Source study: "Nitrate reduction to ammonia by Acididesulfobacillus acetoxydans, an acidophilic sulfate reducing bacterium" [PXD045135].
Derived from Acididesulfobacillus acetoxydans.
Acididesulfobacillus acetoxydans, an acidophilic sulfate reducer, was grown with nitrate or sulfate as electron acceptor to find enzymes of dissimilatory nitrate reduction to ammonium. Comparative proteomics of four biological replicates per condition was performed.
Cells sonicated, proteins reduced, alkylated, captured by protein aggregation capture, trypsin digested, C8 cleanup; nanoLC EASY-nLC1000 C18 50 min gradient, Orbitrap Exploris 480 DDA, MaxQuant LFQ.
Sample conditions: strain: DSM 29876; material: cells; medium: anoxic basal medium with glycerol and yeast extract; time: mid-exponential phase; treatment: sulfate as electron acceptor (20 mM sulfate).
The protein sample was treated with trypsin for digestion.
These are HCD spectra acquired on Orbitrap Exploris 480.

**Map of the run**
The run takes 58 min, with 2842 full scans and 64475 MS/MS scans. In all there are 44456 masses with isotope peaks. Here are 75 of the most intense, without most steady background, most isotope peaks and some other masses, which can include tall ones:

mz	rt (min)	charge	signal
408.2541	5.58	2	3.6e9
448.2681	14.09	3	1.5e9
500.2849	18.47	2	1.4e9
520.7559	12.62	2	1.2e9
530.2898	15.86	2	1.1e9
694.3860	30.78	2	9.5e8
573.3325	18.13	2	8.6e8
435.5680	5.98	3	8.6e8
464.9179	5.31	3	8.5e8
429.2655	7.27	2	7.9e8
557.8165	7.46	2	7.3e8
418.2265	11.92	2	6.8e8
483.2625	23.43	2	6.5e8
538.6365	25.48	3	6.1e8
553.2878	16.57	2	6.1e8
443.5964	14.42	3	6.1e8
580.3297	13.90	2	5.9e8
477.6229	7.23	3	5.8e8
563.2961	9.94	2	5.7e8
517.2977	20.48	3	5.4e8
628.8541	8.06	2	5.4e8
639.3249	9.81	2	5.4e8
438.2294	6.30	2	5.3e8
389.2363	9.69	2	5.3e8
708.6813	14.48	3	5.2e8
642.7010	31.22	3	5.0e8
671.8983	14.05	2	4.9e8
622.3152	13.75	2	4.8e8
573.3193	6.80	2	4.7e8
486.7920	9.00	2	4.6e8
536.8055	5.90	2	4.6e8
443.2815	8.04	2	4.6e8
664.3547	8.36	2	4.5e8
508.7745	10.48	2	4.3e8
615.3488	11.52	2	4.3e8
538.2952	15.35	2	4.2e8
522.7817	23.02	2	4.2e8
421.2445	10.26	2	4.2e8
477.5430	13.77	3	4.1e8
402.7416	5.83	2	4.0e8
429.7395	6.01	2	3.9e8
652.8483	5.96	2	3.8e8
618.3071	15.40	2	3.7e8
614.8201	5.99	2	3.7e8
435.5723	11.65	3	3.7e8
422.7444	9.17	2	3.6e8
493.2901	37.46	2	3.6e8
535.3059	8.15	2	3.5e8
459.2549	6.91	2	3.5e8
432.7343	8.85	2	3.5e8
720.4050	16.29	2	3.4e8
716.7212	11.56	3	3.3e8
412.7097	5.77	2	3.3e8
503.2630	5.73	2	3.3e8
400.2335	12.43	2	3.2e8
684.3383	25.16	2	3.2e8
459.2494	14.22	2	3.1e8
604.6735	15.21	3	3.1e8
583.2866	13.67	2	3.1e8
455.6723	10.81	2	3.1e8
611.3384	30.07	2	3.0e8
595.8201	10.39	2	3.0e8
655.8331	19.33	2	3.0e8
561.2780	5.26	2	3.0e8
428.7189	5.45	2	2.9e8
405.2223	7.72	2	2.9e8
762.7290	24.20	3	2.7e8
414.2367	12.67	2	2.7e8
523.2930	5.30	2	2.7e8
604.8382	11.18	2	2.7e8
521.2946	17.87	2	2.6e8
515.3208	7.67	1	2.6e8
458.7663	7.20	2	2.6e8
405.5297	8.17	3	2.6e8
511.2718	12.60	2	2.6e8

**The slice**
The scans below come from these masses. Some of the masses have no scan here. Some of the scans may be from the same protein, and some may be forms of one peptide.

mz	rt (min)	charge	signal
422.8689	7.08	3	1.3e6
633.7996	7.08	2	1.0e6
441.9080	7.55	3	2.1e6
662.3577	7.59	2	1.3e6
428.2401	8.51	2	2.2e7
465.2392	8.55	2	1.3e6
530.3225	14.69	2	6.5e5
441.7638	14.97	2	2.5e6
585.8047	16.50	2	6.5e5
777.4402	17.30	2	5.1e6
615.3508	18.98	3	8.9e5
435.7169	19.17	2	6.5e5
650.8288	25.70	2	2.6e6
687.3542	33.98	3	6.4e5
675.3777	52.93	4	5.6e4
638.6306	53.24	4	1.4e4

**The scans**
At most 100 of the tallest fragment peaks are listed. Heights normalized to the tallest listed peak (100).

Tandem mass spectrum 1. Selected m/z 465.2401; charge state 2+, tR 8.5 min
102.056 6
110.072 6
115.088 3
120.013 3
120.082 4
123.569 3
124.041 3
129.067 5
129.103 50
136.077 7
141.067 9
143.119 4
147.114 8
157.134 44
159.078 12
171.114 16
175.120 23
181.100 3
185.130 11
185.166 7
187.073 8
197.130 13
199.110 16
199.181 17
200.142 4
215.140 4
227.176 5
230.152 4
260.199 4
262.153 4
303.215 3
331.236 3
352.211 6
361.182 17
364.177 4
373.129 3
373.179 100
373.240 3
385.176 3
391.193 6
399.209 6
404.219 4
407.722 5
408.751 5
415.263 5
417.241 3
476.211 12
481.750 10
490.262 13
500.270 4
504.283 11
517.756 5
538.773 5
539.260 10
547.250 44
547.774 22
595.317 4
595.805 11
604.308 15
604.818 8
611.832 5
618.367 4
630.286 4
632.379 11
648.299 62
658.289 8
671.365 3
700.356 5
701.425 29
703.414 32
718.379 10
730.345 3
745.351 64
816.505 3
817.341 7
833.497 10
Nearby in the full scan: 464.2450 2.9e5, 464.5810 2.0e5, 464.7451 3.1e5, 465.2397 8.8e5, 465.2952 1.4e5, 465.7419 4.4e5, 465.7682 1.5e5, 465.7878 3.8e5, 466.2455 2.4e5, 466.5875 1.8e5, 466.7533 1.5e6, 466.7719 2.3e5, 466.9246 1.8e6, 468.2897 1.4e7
Plausible peptides:
- ALPTADGER | 99%
From: FAD dependent oxidoreductase (DEACI_2803, A0A8S0W4I1)
Marked peaks:
373.179  y7^2+
745.351  y7
648.299  y6
157.134  a2
547.250  y5
175.120  y1
361.182  y3
199.110  internal PT
171.114  internal PT-CO
476.211  y4
159.078  internal AD-CO
185.130  b2
187.073  internal AD
102.056  immonium E
630.286  y6-H2O
364.177  y7-H2O^2+
181.100  internal PT-H2O
385.176  internal PTAD

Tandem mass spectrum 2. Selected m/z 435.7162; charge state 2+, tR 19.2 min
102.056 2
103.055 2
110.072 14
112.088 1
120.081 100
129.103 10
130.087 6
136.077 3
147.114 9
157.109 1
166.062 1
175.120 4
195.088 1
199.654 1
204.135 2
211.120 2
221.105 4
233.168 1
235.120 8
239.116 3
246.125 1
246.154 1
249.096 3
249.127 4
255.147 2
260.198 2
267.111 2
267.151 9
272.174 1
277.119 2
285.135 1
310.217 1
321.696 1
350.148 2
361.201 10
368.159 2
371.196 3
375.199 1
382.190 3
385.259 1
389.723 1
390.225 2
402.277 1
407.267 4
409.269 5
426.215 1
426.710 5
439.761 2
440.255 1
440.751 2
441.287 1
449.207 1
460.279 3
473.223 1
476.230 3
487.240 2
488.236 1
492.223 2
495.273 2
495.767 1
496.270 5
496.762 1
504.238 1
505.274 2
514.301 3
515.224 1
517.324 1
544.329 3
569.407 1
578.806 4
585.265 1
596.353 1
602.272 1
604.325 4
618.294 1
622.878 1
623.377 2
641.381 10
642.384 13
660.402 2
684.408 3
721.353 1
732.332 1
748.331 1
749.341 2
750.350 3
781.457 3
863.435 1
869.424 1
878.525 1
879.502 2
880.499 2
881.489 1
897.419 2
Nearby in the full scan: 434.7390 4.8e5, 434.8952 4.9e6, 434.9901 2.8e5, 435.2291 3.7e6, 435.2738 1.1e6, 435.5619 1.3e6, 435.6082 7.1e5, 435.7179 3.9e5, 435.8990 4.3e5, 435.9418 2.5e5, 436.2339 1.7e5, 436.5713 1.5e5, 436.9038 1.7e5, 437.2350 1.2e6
Plausible peptides: none found

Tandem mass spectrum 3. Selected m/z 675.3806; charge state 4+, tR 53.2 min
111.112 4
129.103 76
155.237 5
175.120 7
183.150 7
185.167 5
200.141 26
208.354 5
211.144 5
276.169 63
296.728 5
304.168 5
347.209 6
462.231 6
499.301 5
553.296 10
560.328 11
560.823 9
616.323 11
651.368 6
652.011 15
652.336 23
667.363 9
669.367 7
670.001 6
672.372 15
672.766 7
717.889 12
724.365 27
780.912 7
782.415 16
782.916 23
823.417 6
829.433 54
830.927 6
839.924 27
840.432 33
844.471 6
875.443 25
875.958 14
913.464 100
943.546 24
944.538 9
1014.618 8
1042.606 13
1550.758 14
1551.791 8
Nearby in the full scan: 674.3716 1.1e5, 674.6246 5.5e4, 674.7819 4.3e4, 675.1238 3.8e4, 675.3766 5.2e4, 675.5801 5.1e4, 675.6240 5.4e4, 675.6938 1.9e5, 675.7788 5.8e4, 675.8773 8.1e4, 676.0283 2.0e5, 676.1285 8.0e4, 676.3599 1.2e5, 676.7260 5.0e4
Plausible peptides: unassigned

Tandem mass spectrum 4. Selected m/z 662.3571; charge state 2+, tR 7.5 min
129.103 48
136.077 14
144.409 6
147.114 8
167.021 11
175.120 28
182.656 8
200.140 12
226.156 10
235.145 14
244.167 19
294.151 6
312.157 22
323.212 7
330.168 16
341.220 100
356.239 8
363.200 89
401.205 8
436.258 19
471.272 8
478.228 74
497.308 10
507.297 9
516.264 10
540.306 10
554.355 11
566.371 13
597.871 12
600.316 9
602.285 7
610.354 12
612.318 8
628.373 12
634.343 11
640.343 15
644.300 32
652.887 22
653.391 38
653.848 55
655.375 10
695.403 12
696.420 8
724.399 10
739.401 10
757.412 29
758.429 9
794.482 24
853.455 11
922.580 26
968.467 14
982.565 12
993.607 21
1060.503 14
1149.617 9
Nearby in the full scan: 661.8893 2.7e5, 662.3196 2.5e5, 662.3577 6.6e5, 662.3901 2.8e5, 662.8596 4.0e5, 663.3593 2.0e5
Plausible peptides:
- AKRDEYLTATR | 99%
From: Integrase (DEACI_0319, A0A8S0WQ76)
Marked peaks:
653.848  p-NH3^2+
175.120  y1
136.077  immonium Y
968.467  y8
200.140  b2
853.455  y7
724.399  y6
516.264  b9-NH3^2+
600.316  b5
1149.617  b10
471.272  b4
356.239  b3
Probable second peptide in the scan: ESIAKVEPKPPK/2 at m/z 661.89, with y1 147.114, y2 244.167, b3 330.168, y3 341.220, b4 401.205, y5 566.371, b6 628.373, b7 757.412, y7 794.482, y8 922.580, b9 982.565

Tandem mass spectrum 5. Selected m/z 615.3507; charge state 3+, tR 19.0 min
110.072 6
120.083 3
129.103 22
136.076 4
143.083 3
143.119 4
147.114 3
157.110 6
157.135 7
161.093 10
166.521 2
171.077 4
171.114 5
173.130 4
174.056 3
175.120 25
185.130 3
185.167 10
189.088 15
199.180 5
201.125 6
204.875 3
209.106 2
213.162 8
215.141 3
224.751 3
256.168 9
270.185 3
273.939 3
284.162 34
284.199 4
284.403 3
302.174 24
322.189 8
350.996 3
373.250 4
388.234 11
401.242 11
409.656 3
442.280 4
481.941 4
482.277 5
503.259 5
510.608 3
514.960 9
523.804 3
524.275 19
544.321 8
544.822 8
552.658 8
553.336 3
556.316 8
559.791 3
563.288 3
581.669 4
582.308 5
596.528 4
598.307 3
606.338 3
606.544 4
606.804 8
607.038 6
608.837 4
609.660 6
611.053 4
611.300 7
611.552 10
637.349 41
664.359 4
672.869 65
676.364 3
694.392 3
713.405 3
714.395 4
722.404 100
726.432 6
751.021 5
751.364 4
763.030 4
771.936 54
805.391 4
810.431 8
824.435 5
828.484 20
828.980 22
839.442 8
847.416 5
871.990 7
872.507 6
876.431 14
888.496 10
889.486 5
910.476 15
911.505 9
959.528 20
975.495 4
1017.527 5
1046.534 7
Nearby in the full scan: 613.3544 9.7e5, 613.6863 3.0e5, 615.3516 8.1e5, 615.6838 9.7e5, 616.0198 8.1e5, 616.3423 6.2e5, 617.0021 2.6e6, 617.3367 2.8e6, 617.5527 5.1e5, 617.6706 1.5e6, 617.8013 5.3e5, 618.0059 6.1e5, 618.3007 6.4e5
Plausible peptides:
- TSLVVAGEKAGSKLEQAR | 99%
From: DNA ligase (ligA, A0A8S0XZ62)
Marked peaks:
722.404  y14^2+
672.869  y13^2+
771.936  y15^2+
637.349  y12^2+
284.162  b3-H2O
175.120  y1
302.174  b3
828.980  y16^2+ iso1
828.484  y16^2+
959.528  y9
189.088  b2
401.242  b4
161.093  a2
185.167  internal LV-CO
888.496  y8
514.960  y15^3+
544.822  y10^2+ iso1
213.162  internal LV
544.321  y10^2+
552.658  y16^3+
871.990  y17^2+
726.432  y6-H2O
201.125  internal SL
157.110  y1-H2O
503.259  y4
171.114  internal VA
581.669  y17^3+
608.837  y11^2+
143.119  internal VA-CO
664.359  y13-NH3^2+
171.077  b2-H2O
173.130  internal SL-CO
713.405  y14-H2O^2+
606.338  b13-NH3^2+
553.336  b6-H2O
270.185  internal VVA
Probable second peptide in the scan: ALAVAEVNAGMGK/2 at m/z 615.83, with y1 147.114, b2 185.130, b3 256.168, y8 805.391, y9 876.431, y10 975.495, y11 1046.534

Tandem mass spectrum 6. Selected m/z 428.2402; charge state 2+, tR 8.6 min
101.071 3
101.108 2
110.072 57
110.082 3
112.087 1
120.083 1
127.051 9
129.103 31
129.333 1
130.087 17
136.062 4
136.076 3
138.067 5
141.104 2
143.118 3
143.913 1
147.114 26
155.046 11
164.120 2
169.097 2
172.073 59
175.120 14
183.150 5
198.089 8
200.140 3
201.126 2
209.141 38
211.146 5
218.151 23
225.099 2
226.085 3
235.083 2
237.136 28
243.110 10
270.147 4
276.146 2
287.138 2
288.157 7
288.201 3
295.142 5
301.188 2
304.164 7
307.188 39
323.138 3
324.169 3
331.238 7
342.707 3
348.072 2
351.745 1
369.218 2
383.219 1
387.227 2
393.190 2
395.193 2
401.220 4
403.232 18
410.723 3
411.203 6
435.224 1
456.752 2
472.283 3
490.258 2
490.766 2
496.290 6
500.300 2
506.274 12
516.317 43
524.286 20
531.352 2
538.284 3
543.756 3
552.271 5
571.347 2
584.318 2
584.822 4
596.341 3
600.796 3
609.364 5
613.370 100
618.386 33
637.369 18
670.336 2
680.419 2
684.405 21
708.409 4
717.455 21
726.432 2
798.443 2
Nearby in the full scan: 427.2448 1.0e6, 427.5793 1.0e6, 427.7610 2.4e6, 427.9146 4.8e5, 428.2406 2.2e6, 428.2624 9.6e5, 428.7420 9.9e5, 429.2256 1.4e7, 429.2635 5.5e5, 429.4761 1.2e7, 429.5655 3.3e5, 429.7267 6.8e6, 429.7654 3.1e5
Plausible peptides:
- GNAPLVER | 99%
From: 3-keto-5-aminohexanoate cleavage enzyme (DEACI_2076, A0A8S0X569)
Marked peaks:
613.370  y5
172.073  b2
516.317  y4
307.188  y5^2+
684.405  y6
403.232  y3
175.120  y1
155.046  b2-NH3
243.110  b3
304.164  y2
211.146  internal PL
183.150  internal PL-CO
342.707  y6^2+
323.138  b4-NH3
596.341  y5-NH3
226.085  b3-NH3
225.099  b3-H2O
169.097  internal AP
141.104  internal AP-CO
287.138  y2-NH3
112.087  immonium R-NH3

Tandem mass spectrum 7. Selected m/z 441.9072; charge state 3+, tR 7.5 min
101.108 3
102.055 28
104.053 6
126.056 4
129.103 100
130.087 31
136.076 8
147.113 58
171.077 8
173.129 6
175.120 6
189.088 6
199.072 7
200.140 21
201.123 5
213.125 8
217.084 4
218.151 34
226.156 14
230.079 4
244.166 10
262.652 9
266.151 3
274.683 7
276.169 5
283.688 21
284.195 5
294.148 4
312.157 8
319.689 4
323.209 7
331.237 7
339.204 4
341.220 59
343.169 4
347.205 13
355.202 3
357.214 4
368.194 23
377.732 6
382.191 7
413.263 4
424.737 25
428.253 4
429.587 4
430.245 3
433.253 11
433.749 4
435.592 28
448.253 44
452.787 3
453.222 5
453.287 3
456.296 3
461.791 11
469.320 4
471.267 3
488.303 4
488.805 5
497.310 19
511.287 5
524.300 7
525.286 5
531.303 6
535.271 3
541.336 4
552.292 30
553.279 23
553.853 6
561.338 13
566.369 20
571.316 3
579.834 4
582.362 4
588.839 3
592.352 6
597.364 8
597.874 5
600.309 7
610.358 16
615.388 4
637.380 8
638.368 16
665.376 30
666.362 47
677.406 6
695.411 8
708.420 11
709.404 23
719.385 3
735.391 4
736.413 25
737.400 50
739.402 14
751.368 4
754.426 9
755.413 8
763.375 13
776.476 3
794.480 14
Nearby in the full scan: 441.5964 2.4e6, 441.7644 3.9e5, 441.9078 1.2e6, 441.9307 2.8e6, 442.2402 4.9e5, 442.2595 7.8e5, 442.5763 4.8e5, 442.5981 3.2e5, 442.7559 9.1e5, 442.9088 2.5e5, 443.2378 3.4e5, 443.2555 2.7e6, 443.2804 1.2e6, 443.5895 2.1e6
Same neutral mass as scan 4, in a different charge state and at about the same time. Shared peaks include that scan's b2, b4, b5 and y1.
Plausible peptides:
- AKRDEYLTATR | 90%
From: Integrase (DEACI_0319, A0A8S0WQ76)
Marked peaks:
448.253  y4
102.055  immonium E
200.140  b2
561.338  y5
763.375  b6
347.205  y3
136.076  immonium Y
382.191  b6^2+
600.309  b5
175.120  y1
276.169  y2
101.108  immonium K
430.245  y4-H2O
471.267  b4
Probable second peptide in the scan: ESIAKVEPKPPK/3 at m/z 441.60, with y1 147.113, b2 217.084, y2 244.166, y3 341.220, y5 566.369, y6 695.411, y7 794.480

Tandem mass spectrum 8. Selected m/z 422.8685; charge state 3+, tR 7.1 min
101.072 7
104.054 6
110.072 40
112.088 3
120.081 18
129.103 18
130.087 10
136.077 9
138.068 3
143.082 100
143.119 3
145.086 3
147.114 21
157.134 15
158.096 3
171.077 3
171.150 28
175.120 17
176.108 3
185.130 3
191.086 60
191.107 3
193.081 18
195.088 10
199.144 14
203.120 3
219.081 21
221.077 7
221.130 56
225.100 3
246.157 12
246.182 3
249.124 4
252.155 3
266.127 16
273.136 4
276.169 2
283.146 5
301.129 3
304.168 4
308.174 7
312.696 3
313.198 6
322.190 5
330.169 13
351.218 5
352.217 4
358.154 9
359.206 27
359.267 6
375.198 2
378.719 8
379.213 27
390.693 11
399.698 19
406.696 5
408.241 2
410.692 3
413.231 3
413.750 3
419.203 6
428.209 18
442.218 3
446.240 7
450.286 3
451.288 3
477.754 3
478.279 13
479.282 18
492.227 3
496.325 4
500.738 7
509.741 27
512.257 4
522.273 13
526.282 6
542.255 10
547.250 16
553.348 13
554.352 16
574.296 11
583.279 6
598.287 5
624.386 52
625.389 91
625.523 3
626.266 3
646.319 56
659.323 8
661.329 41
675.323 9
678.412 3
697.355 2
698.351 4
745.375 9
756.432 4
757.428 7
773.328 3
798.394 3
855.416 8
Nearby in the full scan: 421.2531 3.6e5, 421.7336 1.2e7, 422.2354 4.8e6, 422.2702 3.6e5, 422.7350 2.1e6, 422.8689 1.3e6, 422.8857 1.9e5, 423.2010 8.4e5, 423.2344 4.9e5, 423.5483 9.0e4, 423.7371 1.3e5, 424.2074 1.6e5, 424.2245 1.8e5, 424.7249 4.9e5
Plausible peptides:
- TFYGHSQAEAR | 99%
From: Integrase (DEACI_0319, A0A8S0WQ76)
Marked peaks:
221.130  a2
661.329  y6
110.072  immonium H
509.741  y9^2+
399.698  y7^2+
428.209  y8^2+
120.081  immonium F
175.120  y1
246.157  y2
390.693  y7-H2O^2+
574.296  y5
358.154  internal YGH
136.077  immonium Y
855.416  y8
500.738  y9-H2O^2+
446.240  y4
101.072  immonium Q
419.203  y8-H2O^2+
583.279  y10^2+
249.124  b2
112.088  immonium R-NH3
158.096  y1-NH3
798.394  y7
375.198  y3
Probable second peptide in the scan: SMAGHLVK/2 at m/z 421.73, with y1 147.114, b2 219.081, y2 246.182, y3 359.267, y4 496.325, y5 553.348, y6 624.386

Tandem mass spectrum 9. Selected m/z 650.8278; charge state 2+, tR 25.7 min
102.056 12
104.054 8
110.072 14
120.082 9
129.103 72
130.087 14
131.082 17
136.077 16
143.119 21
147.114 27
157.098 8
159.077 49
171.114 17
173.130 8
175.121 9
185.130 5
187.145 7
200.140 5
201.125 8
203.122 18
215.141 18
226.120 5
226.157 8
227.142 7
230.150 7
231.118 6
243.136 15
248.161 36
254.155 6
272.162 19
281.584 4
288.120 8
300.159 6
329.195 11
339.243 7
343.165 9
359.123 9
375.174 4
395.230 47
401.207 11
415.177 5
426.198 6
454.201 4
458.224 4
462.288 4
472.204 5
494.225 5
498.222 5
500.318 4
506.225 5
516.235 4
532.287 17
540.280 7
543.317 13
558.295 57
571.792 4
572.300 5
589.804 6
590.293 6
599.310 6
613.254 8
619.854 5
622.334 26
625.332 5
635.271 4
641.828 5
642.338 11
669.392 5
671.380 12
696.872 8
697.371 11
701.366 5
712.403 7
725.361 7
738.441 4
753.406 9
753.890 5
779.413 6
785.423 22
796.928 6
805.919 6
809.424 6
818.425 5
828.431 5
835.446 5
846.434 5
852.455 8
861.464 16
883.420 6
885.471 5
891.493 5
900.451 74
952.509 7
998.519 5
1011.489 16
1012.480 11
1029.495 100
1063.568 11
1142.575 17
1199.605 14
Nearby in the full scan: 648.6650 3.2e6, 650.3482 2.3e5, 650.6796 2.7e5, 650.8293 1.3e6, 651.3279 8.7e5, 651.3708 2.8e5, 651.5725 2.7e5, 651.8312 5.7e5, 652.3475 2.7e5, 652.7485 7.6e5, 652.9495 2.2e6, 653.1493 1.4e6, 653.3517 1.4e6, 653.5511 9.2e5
Plausible peptides:
- TGLEDNIYFTK | 99%
From: 3-keto-5-aminohexanoate cleavage enzyme (DEACI_2076, A0A8S0X569)
Marked peaks:
1029.495  y8
900.451  y7
129.103  y1-H2O
558.295  y4
159.077  b2
395.230  y3
248.161  y2
147.114  y1
785.423  y6
143.119  internal GL-CO
272.162  b3
215.141  internal LE-CO
171.114  internal GL
131.082  a2
1142.575  y9
136.077  immonium Y
1011.489  y8-H2O
243.136  internal LE
1199.605  y10
130.087  y1-NH3
102.056  immonium E
671.380  y5
401.207  b4
120.082  immonium F
359.123  internal EDN
343.165  internal DNI
613.254  b6-NH3
230.150  y2-H2O
540.280  y4-H2O
883.420  y7-NH3
254.155  b3-H2O
300.159  internal GLE
506.225  internal DNIY
498.222  b5-H2O
472.204  internal LEDN
641.828  p-H2O^2+
571.792  y9^2+
516.235  b5

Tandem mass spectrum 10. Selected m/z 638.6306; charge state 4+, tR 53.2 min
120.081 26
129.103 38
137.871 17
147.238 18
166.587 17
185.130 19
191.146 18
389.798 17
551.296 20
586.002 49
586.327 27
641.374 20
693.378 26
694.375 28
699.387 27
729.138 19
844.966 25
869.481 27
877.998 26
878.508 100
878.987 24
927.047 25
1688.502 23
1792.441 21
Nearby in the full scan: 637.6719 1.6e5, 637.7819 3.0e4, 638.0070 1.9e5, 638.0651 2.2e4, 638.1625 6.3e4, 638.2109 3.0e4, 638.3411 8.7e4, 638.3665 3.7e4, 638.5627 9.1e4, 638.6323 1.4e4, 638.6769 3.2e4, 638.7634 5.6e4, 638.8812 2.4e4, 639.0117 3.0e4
Plausible peptides:
- KTGQQGVPVIDINGKIIVGFDKPK | 60%
From: Glutaredoxin (DEACI_2470, A0A8S0WZ48), if the peptide is right
Marked peaks:
878.508  y16^2+
129.103  y1-H2O
699.387  b7
120.081  immonium F
927.047  y17^2+

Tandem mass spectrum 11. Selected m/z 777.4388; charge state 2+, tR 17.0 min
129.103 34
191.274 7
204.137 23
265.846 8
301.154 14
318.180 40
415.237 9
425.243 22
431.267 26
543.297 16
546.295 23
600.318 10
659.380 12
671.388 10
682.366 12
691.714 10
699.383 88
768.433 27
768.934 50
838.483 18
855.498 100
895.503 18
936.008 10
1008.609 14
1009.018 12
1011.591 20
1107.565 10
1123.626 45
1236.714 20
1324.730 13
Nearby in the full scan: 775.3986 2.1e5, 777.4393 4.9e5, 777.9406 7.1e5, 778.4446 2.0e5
Plausible peptides:
- KTGQQGVPVIDINGK | 99%
From: Glutaredoxin (DEACI_2470, A0A8S0WZ48)
Marked peaks:
855.498  y8
699.383  b7
768.934  p-NH3^2+
1123.626  b11
318.180  y3
129.103  y1-H2O
768.433  p-H2O^2+
431.267  y4
204.137  y2
546.295  y5
425.243  internal PVID
1236.714  b12
1011.591  y10
895.503  b9
838.483  y8-NH3
543.297  b5
301.154  y3-NH3
1008.609  b10
1324.730  y13
682.366  b7-NH3
659.380  y6
600.318  b6
671.388  a7
415.237  b4

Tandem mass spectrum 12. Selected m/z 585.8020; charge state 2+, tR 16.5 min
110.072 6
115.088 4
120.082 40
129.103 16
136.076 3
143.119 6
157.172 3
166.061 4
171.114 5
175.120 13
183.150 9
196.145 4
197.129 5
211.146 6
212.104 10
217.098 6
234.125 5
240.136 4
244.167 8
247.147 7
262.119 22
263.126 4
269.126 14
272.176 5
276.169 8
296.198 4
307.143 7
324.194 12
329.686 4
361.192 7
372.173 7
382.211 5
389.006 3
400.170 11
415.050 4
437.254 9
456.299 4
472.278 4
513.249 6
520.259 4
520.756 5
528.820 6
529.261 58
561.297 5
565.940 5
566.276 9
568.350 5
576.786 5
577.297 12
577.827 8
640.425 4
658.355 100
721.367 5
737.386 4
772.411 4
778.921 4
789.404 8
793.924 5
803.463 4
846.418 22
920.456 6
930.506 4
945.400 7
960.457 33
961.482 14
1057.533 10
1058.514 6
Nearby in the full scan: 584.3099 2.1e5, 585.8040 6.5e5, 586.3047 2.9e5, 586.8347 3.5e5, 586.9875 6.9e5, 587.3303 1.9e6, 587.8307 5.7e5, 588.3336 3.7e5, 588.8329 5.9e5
Plausible peptides:
- IPNGMPGVETR | 99%
From: Amidohydrolase family (DEACI_0287, A0A8S0Y4I6)
Marked peaks:
658.355  y6
529.261  y10^2+
960.457  y9
846.418  y8
269.126  internal PNG
175.120  y1
577.297  p-NH3^2+
400.170  internal PNGM
1057.533  y10
212.104  internal PN
183.150  a2
789.404  y7
276.169  y2
211.146  b2
513.249  b5
561.297  y5
382.211  b4
576.786  p-H2O^2+
520.756  y10-NH3^2+
520.259  y10-H2O^2+
329.686  y6^2+

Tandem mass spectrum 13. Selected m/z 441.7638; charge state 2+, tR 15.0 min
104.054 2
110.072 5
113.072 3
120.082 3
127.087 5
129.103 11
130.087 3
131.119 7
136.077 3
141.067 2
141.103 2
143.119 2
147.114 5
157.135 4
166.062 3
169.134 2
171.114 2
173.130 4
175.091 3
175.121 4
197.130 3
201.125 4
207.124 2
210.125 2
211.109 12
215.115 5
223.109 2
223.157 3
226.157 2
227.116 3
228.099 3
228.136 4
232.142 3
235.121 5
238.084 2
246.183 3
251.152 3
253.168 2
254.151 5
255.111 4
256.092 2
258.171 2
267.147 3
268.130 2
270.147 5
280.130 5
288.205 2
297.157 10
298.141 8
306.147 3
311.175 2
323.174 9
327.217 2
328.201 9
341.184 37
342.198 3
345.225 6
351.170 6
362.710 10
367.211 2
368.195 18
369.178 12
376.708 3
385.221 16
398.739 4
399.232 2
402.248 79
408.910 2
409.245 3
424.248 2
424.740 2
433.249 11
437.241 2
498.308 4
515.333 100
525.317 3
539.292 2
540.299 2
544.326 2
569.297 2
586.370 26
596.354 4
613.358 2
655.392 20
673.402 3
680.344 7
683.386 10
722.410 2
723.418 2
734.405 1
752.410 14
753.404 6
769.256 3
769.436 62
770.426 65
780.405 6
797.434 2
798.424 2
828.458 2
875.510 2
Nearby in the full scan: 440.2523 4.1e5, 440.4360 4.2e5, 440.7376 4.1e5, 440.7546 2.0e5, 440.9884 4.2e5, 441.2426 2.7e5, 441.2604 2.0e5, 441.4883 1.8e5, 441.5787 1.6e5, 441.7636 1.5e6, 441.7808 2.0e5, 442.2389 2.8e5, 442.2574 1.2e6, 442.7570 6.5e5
Plausible peptides:
- INS[-18.0106]ALGLRG | 90%
From: Glutaredoxin (DEACI_2470, A0A8S0WZ48)
Marked peaks:
515.333  y5
402.248  y4
769.436  y8
586.370  y6
655.392  y7
368.195  b4
385.221  y8^2+
752.410  y8-NH3
211.109  b2-NH3
433.249  p-NH3^2+
297.157  b3
328.201  y7^2+
345.225  y3
351.170  b4-NH3
280.130  b3-NH3
254.151  internal S[-18.0106]AL
215.115  y2-NH3
228.136  b2
498.308  y5-NH3
255.111  internal NS[-18.0106]A
232.142  y2
376.708  y8-NH3^2+
113.072  internal S[-18.0106]A-CO
143.119  internal LG-CO
141.067  internal S[-18.0106]A
258.171  y5^2+
171.114  internal LG
327.217  y3-H2O
210.125  b2-H2O
311.175  internal S[-18.0106]ALG

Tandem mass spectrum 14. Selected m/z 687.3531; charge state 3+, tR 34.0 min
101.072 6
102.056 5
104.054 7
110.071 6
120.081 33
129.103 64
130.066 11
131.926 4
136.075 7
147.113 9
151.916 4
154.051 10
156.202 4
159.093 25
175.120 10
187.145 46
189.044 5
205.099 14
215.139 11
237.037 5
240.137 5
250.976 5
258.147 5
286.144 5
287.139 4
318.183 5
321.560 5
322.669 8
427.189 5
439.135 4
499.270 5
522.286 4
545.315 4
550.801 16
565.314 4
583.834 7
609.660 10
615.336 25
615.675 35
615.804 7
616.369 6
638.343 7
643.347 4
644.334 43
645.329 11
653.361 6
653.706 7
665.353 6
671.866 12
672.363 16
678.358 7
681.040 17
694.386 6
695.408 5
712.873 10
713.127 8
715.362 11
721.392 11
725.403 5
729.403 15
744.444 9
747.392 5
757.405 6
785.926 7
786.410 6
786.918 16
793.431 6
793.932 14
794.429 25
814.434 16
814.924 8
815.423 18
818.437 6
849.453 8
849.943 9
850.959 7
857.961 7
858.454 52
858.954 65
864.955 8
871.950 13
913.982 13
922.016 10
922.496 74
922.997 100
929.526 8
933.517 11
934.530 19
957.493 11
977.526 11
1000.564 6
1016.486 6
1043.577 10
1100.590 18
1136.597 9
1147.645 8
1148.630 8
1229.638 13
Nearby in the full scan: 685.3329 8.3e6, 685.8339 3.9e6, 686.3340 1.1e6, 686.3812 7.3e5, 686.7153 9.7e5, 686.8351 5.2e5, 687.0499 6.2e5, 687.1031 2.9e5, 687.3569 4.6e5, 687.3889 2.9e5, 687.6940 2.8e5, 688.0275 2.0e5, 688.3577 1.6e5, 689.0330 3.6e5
Plausible peptides:
- FGLDGEVLEGPAMQALEKR | 90%
From: FAD dependent oxidoreductase (DEACI_2803, A0A8S0W4I1)
Marked peaks:
858.454  y7-NH3
120.081  immonium F
1100.590  y10
672.363  y12^2+ iso1
550.801  y10^2+
814.434  y15^2+
205.099  b2
871.950  y16^2+
1229.638  y11
671.866  y12^2+
721.392  y13^2+
175.120  y1
1043.577  y9
744.444  y6
785.926  y14^2+
104.054  immonium M
101.072  immonium Q
286.144  internal GLD
102.056  immonium E
318.183  b3
522.286  y9^2+

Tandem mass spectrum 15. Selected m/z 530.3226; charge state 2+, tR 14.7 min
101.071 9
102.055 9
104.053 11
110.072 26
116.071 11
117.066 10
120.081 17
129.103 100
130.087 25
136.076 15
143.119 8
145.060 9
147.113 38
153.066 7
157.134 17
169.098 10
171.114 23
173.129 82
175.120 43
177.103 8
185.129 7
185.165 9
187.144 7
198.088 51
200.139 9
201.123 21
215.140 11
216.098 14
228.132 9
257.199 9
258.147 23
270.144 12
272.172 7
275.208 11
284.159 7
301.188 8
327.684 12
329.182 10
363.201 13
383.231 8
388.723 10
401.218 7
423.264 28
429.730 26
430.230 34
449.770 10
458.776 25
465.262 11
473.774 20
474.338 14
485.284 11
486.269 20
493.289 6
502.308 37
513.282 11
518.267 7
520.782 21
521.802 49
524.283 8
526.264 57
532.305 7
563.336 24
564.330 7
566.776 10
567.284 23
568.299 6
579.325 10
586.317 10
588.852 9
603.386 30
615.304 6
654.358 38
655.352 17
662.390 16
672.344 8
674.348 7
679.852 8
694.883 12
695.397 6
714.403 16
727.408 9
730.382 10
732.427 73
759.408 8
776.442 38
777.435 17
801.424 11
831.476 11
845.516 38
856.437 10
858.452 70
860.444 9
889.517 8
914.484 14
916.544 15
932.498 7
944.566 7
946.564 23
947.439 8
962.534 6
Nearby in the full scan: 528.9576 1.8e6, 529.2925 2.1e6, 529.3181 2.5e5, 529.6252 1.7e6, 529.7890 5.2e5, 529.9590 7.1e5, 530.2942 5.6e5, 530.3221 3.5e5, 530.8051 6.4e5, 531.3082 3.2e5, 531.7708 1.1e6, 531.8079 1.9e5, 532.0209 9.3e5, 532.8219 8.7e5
Plausible peptides:
- IGLNVYRKP | 99%
From: Uncharacterized protein (DEACI_1526, A0A8S0VWH3)
Marked peaks:
521.802  p-NH3^2+
776.442  y6
563.336  y4
946.564  y8
171.114  b2
473.774  y8^2+
662.390  y5
136.076  immonium Y
465.262  y8-NH3^2+
116.071  y1
388.723  y6^2+
143.119  a2
889.517  y7
759.408  y6-NH3
944.566  b8

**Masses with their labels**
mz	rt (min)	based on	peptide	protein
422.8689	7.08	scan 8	TFYGHSQAEAR	Integrase (A0A8S0WQ76)
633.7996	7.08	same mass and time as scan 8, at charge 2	TFYGHSQAEAR	Integrase (A0A8S0WQ76)
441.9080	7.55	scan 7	AKRDEYLTATR	Integrase (A0A8S0WQ76)
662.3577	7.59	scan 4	AKRDEYLTATR	Integrase (A0A8S0WQ76)
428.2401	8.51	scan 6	GNAPLVER	3-keto-5-aminohexanoate cleavage enzyme (A0A8S0X569)
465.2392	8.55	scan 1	ALPTADGER	FAD dependent oxidoreductase (A0A8S0W4I1)
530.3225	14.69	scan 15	IGLNVYRKP	Uncharacterized protein (A0A8S0VWH3)
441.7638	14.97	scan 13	INS[-18.0106]ALGLRG	Glutaredoxin (A0A8S0WZ48)
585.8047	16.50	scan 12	IPNGMPGVETR	Amidohydrolase family (A0A8S0Y4I6)
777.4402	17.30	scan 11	KTGQQGVPVIDINGK	Glutaredoxin (A0A8S0WZ48)
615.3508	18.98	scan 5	TSLVVAGEKAGSKLEQAR	ligA
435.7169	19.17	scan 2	unknown	-
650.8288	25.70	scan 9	TGLEDNIYFTK	3-keto-5-aminohexanoate cleavage enzyme (A0A8S0X569)
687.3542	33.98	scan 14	FGLDGEVLEGPAMQALEKR	FAD dependent oxidoreductase (A0A8S0W4I1)
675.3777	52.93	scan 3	unknown	-
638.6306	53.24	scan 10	KTGQQGVPVIDINGKIIVGFDKPK (uncertain)	Glutaredoxin (A0A8S0WZ48), if the peptide is right

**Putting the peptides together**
- Scans 1 and 14: 2 peptides of FAD dependent oxidoreductase (DEACI_2803, A0A8S0W4I1). These scans cover residues 287-295 and 490-508 of its 520 residues.
- Scans 4, 7 and 8: 2 peptides of Integrase (DEACI_0319, A0A8S0WQ76). These scans cover residues 42-63 of its 390 residues.
- Scans 6 and 9: 2 peptides of 3-keto-5-aminohexanoate cleavage enzyme (DEACI_2076, A0A8S0X569). These scans cover residues 224-234 and 240-247 of its 277 residues.
- Scans 11 and 13: 2 peptides of Glutaredoxin (DEACI_2470, A0A8S0WZ48). These scans cover residues 46-60 and 70-78 of its 78 residues. Scan 10 may belong here too.